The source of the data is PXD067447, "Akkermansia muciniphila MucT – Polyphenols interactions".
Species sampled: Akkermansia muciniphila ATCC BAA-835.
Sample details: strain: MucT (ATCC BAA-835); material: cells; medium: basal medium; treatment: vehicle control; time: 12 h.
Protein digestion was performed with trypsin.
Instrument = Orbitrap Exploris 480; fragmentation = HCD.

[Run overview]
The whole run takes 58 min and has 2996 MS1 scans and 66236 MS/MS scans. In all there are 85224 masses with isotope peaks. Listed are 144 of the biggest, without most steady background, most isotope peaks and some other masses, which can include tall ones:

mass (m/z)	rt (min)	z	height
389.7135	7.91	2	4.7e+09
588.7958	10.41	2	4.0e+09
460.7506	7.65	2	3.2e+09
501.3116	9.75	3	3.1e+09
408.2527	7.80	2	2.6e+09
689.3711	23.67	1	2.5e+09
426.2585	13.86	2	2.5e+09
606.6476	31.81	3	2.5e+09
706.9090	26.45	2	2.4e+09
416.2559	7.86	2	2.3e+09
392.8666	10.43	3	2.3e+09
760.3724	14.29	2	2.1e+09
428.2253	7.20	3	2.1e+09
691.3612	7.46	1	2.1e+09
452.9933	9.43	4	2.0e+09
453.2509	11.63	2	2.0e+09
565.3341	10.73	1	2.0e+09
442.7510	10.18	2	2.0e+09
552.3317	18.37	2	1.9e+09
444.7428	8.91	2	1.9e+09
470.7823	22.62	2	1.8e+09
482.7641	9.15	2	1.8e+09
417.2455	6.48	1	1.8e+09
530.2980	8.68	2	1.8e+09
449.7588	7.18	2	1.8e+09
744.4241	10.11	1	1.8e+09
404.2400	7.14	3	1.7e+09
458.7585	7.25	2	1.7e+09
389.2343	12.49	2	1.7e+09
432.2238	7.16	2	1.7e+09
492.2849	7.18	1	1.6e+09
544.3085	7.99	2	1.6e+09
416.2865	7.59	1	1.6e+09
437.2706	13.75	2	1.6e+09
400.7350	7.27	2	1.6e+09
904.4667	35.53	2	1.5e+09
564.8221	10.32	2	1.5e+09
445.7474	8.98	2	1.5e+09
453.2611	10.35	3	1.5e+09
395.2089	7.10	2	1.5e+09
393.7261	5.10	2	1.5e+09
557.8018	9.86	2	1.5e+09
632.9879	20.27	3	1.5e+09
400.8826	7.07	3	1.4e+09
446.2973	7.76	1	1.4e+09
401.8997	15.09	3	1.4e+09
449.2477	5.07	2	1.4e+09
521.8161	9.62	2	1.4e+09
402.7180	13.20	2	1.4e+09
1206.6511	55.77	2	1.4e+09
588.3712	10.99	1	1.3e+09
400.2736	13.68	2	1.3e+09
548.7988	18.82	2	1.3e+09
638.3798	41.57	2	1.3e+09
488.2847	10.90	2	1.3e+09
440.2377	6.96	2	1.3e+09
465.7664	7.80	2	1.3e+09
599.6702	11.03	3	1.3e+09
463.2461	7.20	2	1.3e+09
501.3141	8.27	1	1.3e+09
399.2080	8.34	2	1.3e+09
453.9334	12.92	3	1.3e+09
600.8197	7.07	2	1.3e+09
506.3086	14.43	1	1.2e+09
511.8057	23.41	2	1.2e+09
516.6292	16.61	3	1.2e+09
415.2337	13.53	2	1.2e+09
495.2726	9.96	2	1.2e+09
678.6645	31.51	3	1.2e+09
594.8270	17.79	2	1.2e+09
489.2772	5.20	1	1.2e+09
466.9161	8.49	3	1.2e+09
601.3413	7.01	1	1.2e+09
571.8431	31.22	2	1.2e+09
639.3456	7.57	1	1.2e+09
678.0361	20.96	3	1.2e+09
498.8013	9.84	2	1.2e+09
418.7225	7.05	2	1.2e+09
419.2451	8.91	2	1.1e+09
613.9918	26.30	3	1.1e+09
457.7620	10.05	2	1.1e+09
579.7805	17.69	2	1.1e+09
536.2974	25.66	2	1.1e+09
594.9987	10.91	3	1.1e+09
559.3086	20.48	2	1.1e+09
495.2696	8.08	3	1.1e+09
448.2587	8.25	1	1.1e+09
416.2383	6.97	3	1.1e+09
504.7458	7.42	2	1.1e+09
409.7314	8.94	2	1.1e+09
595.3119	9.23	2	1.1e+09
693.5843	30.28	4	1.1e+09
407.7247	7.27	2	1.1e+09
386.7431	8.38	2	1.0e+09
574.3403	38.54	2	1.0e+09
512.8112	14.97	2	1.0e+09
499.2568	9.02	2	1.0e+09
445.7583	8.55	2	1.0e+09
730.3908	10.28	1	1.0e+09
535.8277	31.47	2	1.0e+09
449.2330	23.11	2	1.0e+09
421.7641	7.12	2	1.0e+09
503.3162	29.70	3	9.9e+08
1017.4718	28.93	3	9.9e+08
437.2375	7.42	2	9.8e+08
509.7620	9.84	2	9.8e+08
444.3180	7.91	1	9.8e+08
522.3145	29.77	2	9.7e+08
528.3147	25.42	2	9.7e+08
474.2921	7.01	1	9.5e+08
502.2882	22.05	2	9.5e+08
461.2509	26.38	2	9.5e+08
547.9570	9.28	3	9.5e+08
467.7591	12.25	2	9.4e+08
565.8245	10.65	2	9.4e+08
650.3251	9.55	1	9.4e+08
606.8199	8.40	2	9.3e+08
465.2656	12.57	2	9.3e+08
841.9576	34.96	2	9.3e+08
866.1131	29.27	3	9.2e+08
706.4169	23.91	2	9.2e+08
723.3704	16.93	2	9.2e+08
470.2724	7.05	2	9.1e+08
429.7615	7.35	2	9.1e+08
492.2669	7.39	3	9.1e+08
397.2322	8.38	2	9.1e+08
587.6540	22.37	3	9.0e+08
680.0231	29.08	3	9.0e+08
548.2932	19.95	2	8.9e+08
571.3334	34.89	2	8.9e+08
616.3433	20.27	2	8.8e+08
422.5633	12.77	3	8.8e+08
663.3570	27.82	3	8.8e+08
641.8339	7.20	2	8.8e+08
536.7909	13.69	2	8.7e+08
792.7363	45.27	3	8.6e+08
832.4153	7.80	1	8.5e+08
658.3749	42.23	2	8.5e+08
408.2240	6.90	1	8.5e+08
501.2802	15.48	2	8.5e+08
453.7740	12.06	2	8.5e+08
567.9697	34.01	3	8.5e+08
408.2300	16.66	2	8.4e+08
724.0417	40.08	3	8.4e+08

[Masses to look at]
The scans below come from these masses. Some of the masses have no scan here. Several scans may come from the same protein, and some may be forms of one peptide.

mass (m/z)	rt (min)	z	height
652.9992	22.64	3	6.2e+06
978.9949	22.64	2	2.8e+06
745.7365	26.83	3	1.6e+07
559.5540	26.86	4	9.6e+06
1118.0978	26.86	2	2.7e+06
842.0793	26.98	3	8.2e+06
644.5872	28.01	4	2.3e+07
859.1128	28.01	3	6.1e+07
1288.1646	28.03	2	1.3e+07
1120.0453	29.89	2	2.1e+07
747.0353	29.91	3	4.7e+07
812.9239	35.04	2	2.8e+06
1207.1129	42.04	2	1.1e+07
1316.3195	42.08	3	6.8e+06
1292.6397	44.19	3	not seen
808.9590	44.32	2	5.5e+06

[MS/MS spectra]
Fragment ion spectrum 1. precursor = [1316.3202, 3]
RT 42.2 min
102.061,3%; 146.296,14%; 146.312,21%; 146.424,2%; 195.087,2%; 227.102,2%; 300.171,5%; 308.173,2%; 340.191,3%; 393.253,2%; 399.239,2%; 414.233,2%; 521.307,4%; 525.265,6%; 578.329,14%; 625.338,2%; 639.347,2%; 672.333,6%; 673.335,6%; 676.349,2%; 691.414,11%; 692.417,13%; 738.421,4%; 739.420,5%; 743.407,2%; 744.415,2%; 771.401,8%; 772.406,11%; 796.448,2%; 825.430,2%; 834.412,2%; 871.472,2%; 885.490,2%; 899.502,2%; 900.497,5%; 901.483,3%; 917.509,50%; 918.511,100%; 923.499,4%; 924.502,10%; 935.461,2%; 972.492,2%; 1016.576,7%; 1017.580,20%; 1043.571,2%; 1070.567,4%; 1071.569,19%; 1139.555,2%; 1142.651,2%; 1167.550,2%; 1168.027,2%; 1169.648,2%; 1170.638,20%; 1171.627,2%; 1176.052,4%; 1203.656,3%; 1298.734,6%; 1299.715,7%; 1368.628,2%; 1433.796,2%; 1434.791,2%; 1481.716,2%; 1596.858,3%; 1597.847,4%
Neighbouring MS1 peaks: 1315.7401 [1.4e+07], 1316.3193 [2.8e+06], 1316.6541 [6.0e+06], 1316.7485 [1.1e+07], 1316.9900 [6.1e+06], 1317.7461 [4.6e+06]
Proposed peptide: no reliable match

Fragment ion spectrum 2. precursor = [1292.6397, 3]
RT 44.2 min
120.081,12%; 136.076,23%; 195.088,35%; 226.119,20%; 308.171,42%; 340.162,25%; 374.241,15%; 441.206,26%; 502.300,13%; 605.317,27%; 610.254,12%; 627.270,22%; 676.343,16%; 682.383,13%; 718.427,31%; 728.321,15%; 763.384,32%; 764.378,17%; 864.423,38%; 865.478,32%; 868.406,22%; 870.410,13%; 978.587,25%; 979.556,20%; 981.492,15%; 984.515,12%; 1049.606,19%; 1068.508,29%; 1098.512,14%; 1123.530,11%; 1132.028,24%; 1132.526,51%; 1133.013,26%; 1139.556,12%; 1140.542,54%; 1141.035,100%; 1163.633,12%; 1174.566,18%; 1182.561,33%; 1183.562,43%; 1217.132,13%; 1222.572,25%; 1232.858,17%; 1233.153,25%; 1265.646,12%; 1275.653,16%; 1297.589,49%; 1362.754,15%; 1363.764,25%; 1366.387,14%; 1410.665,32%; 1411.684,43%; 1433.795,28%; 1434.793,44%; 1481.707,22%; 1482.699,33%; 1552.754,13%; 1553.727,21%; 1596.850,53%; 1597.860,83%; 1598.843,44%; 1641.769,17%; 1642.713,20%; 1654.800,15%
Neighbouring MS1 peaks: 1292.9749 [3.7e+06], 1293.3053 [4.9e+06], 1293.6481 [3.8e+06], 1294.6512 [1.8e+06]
Proposed peptide: GHIPSLLFLANQAAYPQNTGETAALDNGFTSACQQVK - almost certain
From: Sel1 domain protein repeat-containing protein (Amuc_2163, B2UPU2)
Ions assigned: y22++ 13C = 1141.035; b15+ 13C = 1597.860; y22++ = 1140.542; b15+ = 1596.850; y22-NH3++ 13C = 1132.526; y12+ = 1297.589; b14+ 13C = 1434.793; y11+ 13C = 1183.562; b3+ = 308.171; y8+ = 864.423; b2+ = 195.088; y14+ 13C = 1482.699; y11+ = 1182.561; y13+ = 1410.665; b8+ = 865.478; y7+ = 763.384; b7+ = 718.427; y10+ = 1068.508; b14+ = 1433.795; y5+ = 605.317; int(PQN) = 340.162; b13+ 13C = 1363.764; b9+ = 978.587; y22-NH3++ = 1132.028; imm Y = 136.076; int(PQNTGE) = 627.270; y14+ = 1481.707; int(PQ) = 226.119; b10+ = 1049.606; y6+ = 676.343; b13+ = 1362.754; y3+ = 374.241; y15+ = 1552.754; y4+ = 502.300; imm F = 120.081

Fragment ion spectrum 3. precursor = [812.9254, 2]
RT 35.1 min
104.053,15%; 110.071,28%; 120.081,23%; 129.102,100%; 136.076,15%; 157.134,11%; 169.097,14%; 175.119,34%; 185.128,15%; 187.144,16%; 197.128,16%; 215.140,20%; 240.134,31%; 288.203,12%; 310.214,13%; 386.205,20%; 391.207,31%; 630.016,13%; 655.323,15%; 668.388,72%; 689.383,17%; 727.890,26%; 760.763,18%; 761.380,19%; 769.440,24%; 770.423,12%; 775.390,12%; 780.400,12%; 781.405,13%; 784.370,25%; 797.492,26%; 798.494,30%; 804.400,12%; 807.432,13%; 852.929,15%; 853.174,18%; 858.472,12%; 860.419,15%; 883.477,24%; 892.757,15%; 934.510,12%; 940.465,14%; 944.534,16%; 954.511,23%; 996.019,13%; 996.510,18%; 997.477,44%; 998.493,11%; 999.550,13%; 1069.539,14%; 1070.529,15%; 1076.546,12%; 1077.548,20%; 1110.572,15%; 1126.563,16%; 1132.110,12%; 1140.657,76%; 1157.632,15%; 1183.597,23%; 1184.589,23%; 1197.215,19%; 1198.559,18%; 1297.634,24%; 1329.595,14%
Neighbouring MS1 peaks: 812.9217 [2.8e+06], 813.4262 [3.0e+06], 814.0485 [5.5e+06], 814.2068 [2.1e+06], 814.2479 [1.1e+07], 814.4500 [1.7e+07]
Proposed peptide: LTLNGGDANTPPWLR - almost certain
From: Sel1 domain protein repeat-containing protein (Amuc_2163, B2UPU2)
Ions assigned: y5+ = 668.388; y1+ = 175.119; y7+ = 883.477; y6+ = 769.440; y12+ = 1297.634; y8+ = 954.511; y11+ = 1183.597; b2+ = 215.140; int(TLNG) = 386.205; y10+ = 1126.563; a2+ = 187.144; b2-H2O+ = 197.128; y9+ = 1069.539; b3-H2O+ = 310.214; p-NH3++ = 804.400; y2+ = 288.203

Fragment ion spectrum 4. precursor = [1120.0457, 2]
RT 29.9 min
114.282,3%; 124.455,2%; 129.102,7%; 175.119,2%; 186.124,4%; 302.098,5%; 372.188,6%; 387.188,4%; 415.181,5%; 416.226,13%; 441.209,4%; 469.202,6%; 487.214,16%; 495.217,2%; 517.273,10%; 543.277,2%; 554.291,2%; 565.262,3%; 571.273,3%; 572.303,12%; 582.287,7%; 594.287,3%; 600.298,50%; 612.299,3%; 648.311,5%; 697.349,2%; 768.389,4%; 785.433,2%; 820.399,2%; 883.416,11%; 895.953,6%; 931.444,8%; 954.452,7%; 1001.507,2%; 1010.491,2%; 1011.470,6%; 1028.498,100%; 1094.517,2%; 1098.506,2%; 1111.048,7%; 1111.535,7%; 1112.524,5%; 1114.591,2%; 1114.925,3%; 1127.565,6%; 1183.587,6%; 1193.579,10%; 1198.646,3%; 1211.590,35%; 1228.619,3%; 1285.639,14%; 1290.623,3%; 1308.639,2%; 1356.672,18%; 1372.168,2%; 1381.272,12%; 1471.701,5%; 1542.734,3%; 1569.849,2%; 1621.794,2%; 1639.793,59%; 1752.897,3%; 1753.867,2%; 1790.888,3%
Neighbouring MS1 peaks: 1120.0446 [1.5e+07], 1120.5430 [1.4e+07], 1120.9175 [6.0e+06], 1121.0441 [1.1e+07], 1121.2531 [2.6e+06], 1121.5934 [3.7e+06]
Proposed peptide: GKGEDIPADAGTVPPWMTPSGR - almost certain
From: Sel1 domain protein repeat-containing protein (Amuc_2163, B2UPU2)
Ions assigned: y9+ = 1028.498; y16+ = 1639.793; b6+ = 600.298; b13+ = 1211.590; y13+ = 1356.672; b5+ = 487.214; y12+ = 1285.639; y4+ = 416.226; a6+ = 572.303; b9+ = 883.416; y5+ = 517.273; b13-H2O+ = 1193.579; y8+ = 931.444; b6-H2O+ = 582.287; p-NH3++ = 1111.535; b10+ = 954.452; p-H2O++ = 1111.048; b4+ = 372.188; b5-H2O+ = 469.202; y10+ = 1127.565; b11+ = 1011.470; b12+ = 1112.524; int(GED) = 302.098; int(PWM) = 415.181; y6+ = 648.311; y14+ = 1471.701; b2+ = 186.124; b8+ = 768.389; y11+ = 1228.619; y15+ = 1542.734; b14-H2O+ = 1290.623; b7+ = 697.349; y1+ = 175.119; y9-H2O+ = 1010.491; y16++ = 820.399; b14+ = 1308.639; b12-H2O+ = 1094.517

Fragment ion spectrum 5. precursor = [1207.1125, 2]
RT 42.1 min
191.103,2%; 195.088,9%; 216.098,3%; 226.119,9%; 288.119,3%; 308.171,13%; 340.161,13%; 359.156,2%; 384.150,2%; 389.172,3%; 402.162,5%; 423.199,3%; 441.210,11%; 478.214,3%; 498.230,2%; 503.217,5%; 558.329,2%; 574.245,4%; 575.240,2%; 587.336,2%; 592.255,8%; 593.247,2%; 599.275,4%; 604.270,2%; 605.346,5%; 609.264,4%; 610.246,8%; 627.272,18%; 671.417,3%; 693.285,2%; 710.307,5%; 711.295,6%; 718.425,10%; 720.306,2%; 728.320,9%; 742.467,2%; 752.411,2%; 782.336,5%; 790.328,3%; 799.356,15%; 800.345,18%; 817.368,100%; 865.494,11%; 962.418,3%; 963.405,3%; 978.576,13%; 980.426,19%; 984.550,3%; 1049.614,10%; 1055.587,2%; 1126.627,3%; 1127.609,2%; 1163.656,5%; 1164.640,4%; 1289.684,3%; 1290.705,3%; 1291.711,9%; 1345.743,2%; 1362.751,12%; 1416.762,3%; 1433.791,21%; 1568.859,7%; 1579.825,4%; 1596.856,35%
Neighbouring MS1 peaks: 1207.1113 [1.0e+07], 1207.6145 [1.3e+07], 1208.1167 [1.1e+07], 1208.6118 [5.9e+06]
Against scan 2, the neutral mass is about 1462.69 Da lighter. The peaks in common include that scan's b3+, b7+, b8+, b9+, b10+, b13+, b14+ and b15+.
Proposed peptide: GHIPSLLFLANQAAYPQNTGETA - almost certain
From: Sel1 domain protein repeat-containing protein (Amuc_2163, B2UPU2)
Ions assigned: y8+ = 817.368; b15+ = 1596.856; b14+ = 1433.791; y9+ = 980.426; int(PQNTGE) = 627.272; y8-NH3+ = 800.345; y8-H2O+ = 799.356; b3+ = 308.171; b9+ = 978.576; int(PQN) = 340.161; b13+ = 1362.751; b8+ = 865.494; int(PQNT) = 441.210; b10+ = 1049.614; b7+ = 718.425; b2+ = 195.088; int(PQ) = 226.119; b12+ = 1291.711; y6+ = 592.255; a15+ = 1568.859; int(NTGE) = 402.162; b11+ = 1163.656; b6+ = 605.346; b15-NH3+ = 1579.825; y6-H2O+ = 574.245; int(NT) = 216.098; y5+ = 478.214; b14-NH3+ = 1416.762; y9-H2O+ = 962.418; int(TGE) = 288.119; y9-NH3+ = 963.405; int(PSLLFL) = 671.417; int(PSLLF) = 558.329; int(PQNTG) = 498.230; b6-H2O+ = 587.336; y2+ = 191.103; y4-H2O+ = 359.156

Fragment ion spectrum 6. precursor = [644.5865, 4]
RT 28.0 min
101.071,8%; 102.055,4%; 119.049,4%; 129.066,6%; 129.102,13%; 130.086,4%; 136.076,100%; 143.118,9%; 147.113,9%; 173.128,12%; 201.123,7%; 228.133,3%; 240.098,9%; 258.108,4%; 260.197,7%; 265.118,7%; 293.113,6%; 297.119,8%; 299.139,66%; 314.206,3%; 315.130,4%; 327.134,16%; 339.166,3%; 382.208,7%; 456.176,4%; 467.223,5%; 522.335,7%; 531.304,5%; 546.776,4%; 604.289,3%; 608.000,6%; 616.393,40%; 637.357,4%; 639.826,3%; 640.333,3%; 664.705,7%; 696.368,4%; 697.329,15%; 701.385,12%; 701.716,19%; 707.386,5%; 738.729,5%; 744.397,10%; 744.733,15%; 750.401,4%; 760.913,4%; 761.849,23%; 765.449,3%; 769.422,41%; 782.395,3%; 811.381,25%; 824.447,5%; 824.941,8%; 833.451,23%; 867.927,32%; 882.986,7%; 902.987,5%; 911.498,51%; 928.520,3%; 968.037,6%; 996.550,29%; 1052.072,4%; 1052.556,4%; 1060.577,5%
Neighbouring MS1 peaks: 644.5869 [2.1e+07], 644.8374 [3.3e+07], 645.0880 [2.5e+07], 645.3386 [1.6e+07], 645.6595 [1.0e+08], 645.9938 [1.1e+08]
Proposed peptide: YYEQGIGVQPNRELYKDYVLK - almost certain
From: Sel1 domain protein repeat-containing protein (Amuc_2163, B2UPU2)
Ions assigned: imm Y = 136.076; a2+ = 299.139; y15++ = 911.498; y12++ = 769.422; y17++ = 996.550; y13++ = 833.451; b2+ = 327.134; y1-H2O+ = 129.102; y1+ = 147.113; int(EQ-H2O) = 240.098; imm Q = 101.071; int(EQG-H2O) = 297.119; y13-NH3++ = 824.941; int(GVQP) = 382.208; y4+ = 522.335; y17+++ = 664.705; y14++ = 882.986; y2+ = 260.197; int(YE-CO) = 265.118; y16++ = 968.037; y15+++ = 608.000; int(YE) = 293.113; y18+++ = 707.386; y15-NH3++ = 902.987; y18++ = 1060.577; y13-H2O++ = 824.447; y12-NH3++ = 760.913; y5+ = 637.357; int(EQ) = 258.108; y1-NH3+ = 130.086; int(EQG) = 315.130; b3+ = 456.176; y18-NH3++ = 1052.072; imm E = 102.055; y19+++ = 750.401; y6+ = 765.449; y7+ = 928.520; int(VQ) = 228.133; p-NH3++++ = 640.333

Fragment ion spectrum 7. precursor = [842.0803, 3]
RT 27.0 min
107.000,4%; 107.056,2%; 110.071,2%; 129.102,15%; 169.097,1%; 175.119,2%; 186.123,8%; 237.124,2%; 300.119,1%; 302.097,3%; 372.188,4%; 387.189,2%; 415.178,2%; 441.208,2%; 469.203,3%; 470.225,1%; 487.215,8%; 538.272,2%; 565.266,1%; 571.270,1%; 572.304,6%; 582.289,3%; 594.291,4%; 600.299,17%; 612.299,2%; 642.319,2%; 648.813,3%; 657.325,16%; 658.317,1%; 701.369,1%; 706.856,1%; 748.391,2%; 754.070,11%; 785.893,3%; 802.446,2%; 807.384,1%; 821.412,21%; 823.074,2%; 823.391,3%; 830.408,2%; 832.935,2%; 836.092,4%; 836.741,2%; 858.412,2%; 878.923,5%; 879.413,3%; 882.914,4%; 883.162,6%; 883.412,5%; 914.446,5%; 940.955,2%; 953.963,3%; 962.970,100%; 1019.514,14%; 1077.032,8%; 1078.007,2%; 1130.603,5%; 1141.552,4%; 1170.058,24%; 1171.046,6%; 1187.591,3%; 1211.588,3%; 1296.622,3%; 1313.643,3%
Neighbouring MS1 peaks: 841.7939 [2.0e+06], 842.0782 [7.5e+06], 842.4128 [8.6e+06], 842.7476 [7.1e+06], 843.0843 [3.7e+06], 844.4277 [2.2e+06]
Compared with scan 4, the neutral mass is about 285.14 Da heavier. Recurring here: that scan's b2+, b4+, b5+, b6+, b9+, b13+ and y1+. Moved by the same mass, divided by the ion's charge: that scan's y4+ to 701.369 (y6+ here), y9+ to 1313.643 (y11+ here), y16++ to 962.970 (y18++ here).
Proposed peptide: GKGEDIPADAGTVPPWMTPSGRER - almost certain
From: Sel1 domain protein repeat-containing protein (Amuc_2163, B2UPU2)
Ions assigned: y18++ = 962.970; y22++ = 1170.058; y15++ = 821.412; b6+ = 600.299; y11++ = 657.325; y19++ = 1019.514; b2+ = 186.123; b5+ = 487.215; y20++ = 1077.032; a6+ = 572.304; y17++ = 914.446; b9+ = 883.412; y16++ = 878.923; y21++ = 1141.552; b4+ = 372.188; y14++ = 785.893; y11-NH3++ = 648.813; y11+ = 1313.643; b5-H2O+ = 469.203; y11-NH3+ = 1296.622; b13+ = 1211.588; y18-H2O++ = 953.963; int(GED) = 302.097; b6-H2O+ = 582.289; y1+ = 175.119; y23+++ = 823.074; int(PWM) = 415.178; b2-NH3+ = 169.097; y12++ = 706.856; y6+ = 701.369

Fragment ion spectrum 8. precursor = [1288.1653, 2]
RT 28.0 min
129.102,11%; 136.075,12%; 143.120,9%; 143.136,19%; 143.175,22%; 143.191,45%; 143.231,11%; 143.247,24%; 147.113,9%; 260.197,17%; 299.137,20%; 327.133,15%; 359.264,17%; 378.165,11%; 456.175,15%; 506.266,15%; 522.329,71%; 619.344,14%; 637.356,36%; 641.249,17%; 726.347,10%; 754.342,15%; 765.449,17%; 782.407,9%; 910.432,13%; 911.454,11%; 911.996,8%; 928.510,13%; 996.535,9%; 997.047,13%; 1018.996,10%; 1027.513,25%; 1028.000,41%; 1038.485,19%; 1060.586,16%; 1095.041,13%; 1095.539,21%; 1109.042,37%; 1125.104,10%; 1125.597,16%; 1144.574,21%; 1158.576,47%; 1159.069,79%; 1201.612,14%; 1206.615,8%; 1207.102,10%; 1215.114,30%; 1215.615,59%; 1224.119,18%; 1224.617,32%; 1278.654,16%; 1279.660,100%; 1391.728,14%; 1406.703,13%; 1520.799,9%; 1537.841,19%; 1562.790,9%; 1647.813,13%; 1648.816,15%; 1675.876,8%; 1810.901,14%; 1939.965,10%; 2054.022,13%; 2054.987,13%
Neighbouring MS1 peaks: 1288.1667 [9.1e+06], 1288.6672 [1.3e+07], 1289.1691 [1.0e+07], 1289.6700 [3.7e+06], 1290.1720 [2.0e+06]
Same neutral mass as scan 6, at another charge and at about the same time. The peaks in common include scan 6's y1+, y2+, y4+, y5+, y6+, y7+, y17++ and y18++.
Proposed peptide: YYEQGIGVQPNRELYKDYVLK - almost certain
From: Sel1 domain protein repeat-containing protein (Amuc_2163, B2UPU2)
Ions assigned: p-NH3++ = 1279.660; b19++ 13C = 1159.069; y4+ = 522.329; b20++ 13C = 1215.615; b19++ = 1158.576; b18++ = 1109.042; y5+ = 637.356; b20++ = 1215.114; b17++ = 1027.513; a2+ = 299.137; y12+ = 1537.841; b9+ = 1038.485; b5+ = 641.249; y6+ = 765.449; y2+ = 260.197; y3+ = 359.264; y18++ = 1060.586; y19++ 13C = 1125.597; b14+ 13C = 1648.816; b2+ = 327.133; b6+ = 754.342; b3+ = 456.175; b15+ = 1810.901; y5-H2O+ = 619.344; y7+ = 928.510; b17+ = 2054.022; b8+ = 910.432; b14+ = 1647.813; imm Y = 136.075; int(DYV) = 378.165; y1-H2O+ = 129.102; b17-NH3++ = 1018.996; y19++ = 1125.104; a6+ = 726.347; y17++ = 996.535; y12-NH3+ = 1520.799; y1+ = 147.113; y20++ = 1206.615

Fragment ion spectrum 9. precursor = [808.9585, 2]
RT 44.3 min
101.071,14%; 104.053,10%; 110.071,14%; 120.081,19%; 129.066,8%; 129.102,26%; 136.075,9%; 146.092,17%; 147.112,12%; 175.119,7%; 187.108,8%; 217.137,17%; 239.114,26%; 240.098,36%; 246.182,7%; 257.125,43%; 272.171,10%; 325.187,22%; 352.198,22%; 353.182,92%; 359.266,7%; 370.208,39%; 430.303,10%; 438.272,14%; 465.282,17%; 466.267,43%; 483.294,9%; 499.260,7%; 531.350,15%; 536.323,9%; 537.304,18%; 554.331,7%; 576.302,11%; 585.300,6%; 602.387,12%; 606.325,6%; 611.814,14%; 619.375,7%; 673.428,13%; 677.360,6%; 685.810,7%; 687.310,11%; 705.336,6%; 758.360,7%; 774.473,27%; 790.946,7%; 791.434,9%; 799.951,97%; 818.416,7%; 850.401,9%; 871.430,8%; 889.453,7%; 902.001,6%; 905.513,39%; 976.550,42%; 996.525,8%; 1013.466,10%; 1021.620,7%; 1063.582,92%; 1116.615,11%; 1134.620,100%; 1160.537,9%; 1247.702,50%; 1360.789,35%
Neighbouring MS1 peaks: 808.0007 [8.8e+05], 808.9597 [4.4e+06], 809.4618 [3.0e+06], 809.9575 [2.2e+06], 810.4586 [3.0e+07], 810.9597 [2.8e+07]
Proposed peptide: QQLLASAMTAATALVK - almost certain
From: Sel1 domain protein repeat-containing protein (Amuc_2163, B2UPU2)
Ions assigned: y12+ = 1134.620; p-H2O++ = 799.951; b3-NH3+ = 353.182; y11+ = 1063.582; y13+ = 1247.702; b2+ = 257.125; b4-NH3+ = 466.267; y10+ = 976.550; b3+ = 370.208; y9+ = 905.513; b2-NH3+ = 240.098; y14+ = 1360.789; y8+ = 774.473; y1-H2O+ = 129.102; b2-H2O+ = 239.114; b3-H2O+ = 352.198; b5-NH3+ = 537.304; b4-H2O+ = 465.282; y5+ = 531.350; a1+ = 101.071; y7+ = 673.428; y6+ = 602.387; y1+ = 147.112; y12-H2O+ = 1116.615; imm M = 104.053; y4+ = 430.303; b5-H2O+ = 536.323; b4+ = 483.294; y3+ = 359.266; y2+ = 246.182; b5+ = 554.331

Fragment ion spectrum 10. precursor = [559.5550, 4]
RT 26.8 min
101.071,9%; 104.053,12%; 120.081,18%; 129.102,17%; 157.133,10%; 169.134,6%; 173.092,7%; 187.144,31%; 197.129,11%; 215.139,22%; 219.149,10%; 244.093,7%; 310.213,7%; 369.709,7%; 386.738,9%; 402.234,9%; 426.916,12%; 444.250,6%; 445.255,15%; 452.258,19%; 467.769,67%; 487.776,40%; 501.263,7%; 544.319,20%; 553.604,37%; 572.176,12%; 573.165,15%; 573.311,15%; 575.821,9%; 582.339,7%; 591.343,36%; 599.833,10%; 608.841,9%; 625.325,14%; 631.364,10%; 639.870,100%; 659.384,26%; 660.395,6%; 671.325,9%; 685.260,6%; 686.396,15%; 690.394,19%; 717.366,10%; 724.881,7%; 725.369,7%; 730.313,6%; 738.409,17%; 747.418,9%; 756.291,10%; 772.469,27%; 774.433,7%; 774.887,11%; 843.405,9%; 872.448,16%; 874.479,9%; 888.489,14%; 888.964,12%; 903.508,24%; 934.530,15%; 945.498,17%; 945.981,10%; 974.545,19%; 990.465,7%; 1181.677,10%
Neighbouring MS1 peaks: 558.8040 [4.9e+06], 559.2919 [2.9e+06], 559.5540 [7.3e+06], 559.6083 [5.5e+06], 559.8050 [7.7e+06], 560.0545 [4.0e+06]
Proposed peptide: LTLNGGDANTPPWLRKPEQK - highly likely
From: Sel1 domain protein repeat-containing protein (Amuc_2163, B2UPU2)
Ions assigned: y10++ = 639.870; y9++ = 591.343; a2+ = 187.144; b2+ = 215.139; y11++ = 690.394; y12-H2O++ = 738.409; y1-H2O+ = 129.102; y10+++ = 426.916; y16-NH3++ = 888.964; b2-H2O+ = 197.129; y17-NH3++ = 945.981; y9+ = 1181.677; y12++ = 747.418; imm Q = 101.071; b3-H2O+ = 310.213; y4+ = 501.263; y9-H2O++ = 582.339; int(GDA) = 244.093

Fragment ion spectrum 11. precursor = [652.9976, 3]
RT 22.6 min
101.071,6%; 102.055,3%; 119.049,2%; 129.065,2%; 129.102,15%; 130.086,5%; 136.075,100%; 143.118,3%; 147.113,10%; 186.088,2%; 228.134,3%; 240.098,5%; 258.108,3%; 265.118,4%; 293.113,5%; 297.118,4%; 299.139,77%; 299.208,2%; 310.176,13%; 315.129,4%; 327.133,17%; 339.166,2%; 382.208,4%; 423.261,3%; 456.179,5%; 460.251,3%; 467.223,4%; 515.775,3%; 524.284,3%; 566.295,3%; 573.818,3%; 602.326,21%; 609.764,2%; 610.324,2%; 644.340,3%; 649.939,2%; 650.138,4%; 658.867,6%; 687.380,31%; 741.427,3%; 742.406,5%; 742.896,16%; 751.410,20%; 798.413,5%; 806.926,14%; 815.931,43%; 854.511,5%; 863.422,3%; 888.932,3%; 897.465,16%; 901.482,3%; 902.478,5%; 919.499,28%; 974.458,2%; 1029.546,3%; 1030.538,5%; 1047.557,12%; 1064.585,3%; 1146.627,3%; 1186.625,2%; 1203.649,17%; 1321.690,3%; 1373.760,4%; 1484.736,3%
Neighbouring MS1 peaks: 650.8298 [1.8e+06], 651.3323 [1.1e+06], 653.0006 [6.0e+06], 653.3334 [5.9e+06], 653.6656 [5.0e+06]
Compared with scan 8, the neutral mass is about 618.35 Da lighter. Shared peaks include scan 8's b2+, b3+ and y1+. Moved by the same mass, divided by the ion's charge: that scan's y12+ to 919.499 (y7+ here), y18++ to 751.410 (y13++ here), y19++ to 815.931 (y14++ here).
Proposed peptide: YYEQGIGVQPNRELYK - almost certain
From: Sel1 domain protein repeat-containing protein (Amuc_2163, B2UPU2)
Ions assigned: imm Y = 136.075; a2+ = 299.139; y14++ = 815.931; y12++ = 687.380; y7+ = 919.499; y10++ = 602.326; y13++ = 751.410; b2+ = 327.133; y10+ = 1203.649; y15++ = 897.465; y13-NH3++ = 742.896; y1-H2O+ = 129.102; y14-H2O++ = 806.926; y2+ = 310.176; y8+ = 1047.557; y1+ = 147.113; imm Q = 101.071; y11++ = 658.867; int(EQ-H2O) = 240.098; y13-H2O++ = 742.406; b3+ = 456.179; y7-NH3+ = 902.478; int(YE) = 293.113; y1-NH3+ = 130.086; y8-NH3+ = 1030.538; int(EQG-H2O) = 297.118; int(EQG) = 315.129; int(GVQP) = 382.208; y12+ = 1373.760; int(YE-CO) = 265.118; int(EQ) = 258.108; y7-H2O+ = 901.482; y7++ = 460.251; y9+ = 1146.627; int(VQ) = 228.134; y8-H2O+ = 1029.546; y8++ = 524.284; y3+ = 423.261; imm E = 102.055; y8-NH3++ = 515.775; y9++ = 573.818; int(QG) = 186.088; y10-NH3+ = 1186.625

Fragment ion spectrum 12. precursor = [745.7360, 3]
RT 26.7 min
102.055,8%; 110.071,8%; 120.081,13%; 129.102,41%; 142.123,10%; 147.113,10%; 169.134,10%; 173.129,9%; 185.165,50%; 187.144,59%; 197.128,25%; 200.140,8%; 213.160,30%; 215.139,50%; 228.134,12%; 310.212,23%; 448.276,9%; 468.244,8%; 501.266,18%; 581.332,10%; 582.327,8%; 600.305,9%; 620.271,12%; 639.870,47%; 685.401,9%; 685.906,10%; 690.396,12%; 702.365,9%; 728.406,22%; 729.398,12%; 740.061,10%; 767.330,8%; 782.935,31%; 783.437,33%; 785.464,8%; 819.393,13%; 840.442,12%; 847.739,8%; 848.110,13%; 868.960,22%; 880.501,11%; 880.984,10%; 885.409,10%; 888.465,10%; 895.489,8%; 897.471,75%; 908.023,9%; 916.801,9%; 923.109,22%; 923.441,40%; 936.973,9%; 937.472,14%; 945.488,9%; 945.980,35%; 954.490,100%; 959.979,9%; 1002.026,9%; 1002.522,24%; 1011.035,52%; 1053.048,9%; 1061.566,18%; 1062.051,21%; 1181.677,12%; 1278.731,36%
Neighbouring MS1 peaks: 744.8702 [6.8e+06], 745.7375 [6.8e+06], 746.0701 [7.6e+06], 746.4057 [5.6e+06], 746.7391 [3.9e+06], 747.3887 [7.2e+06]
Same neutral mass as scan 10, at another charge and at about the same time. Shared peaks include that scan's b2+, y4+, y9+, y10++ and y11++.
Proposed peptide: LTLNGGDANTPPWLRKPEQK - almost certain
From: Sel1 domain protein repeat-containing protein (Amuc_2163, B2UPU2)
Ions assigned: y17++ = 954.490; y16++ = 897.471; a2+ = 187.144; y18++ = 1011.035; b2+ = 215.139; y10++ = 639.870; y1-H2O+ = 129.102; y10+ = 1278.731; y17-NH3++ = 945.980; y13++ 13C = 783.437; y13++ = 782.935; b2-H2O+ = 197.128; y18-NH3++ = 1002.522; b3-H2O+ = 310.212; y15++ = 868.960; y19++ = 1061.566; y4+ = 501.266; y9+ = 1181.677; y14++ = 840.442; int(LN) = 228.134; y11++ = 690.396; p-NH3+++ = 740.061; y1+ = 147.113; y16-H2O++ = 888.465; y17-H2O++ = 945.488; y18-H2O++ = 1002.026; y19-NH3++ = 1053.048; imm E = 102.055; y6+ = 785.464; int(LN-CO) = 200.140

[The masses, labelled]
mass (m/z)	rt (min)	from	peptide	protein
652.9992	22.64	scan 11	YYEQGIGVQPNRELYK	Sel1 domain protein repeat-containing protein (B2UPU2)
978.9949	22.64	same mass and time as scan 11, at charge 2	YYEQGIGVQPNRELYK	Sel1 domain protein repeat-containing protein (B2UPU2)
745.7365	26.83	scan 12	LTLNGGDANTPPWLRKPEQK	Sel1 domain protein repeat-containing protein (B2UPU2)
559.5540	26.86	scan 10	LTLNGGDANTPPWLRKPEQK	Sel1 domain protein repeat-containing protein (B2UPU2)
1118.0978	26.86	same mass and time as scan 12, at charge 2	LTLNGGDANTPPWLRKPEQK	Sel1 domain protein repeat-containing protein (B2UPU2)
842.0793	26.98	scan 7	GKGEDIPADAGTVPPWMTPSGRER	Sel1 domain protein repeat-containing protein (B2UPU2)
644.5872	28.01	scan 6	YYEQGIGVQPNRELYKDYVLK	Sel1 domain protein repeat-containing protein (B2UPU2)
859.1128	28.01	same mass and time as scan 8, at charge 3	YYEQGIGVQPNRELYKDYVLK	Sel1 domain protein repeat-containing protein (B2UPU2)
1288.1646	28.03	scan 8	YYEQGIGVQPNRELYKDYVLK	Sel1 domain protein repeat-containing protein (B2UPU2)
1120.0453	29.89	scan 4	GKGEDIPADAGTVPPWMTPSGR	Sel1 domain protein repeat-containing protein (B2UPU2)
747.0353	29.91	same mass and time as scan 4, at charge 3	GKGEDIPADAGTVPPWMTPSGR	Sel1 domain protein repeat-containing protein (B2UPU2)
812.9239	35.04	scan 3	LTLNGGDANTPPWLR	Sel1 domain protein repeat-containing protein (B2UPU2)
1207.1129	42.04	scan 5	GHIPSLLFLANQAAYPQNTGETA	Sel1 domain protein repeat-containing protein (B2UPU2)
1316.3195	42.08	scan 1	unknown	-
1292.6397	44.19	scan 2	GHIPSLLFLANQAAYPQNTGETAALDNGFTSACQQVK	Sel1 domain protein repeat-containing protein (B2UPU2)
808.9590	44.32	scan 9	QQLLASAMTAATALVK	Sel1 domain protein repeat-containing protein (B2UPU2)

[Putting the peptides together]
- Scans 2, 3, 4, 5, 6, 7, 8, 9, 10, 11 and 12: 9 peptides of Sel1 domain protein repeat-containing protein (Amuc_2163, B2UPU2). These scans cover residues 607-687, 736-751 and 764-784 of its 920 residues.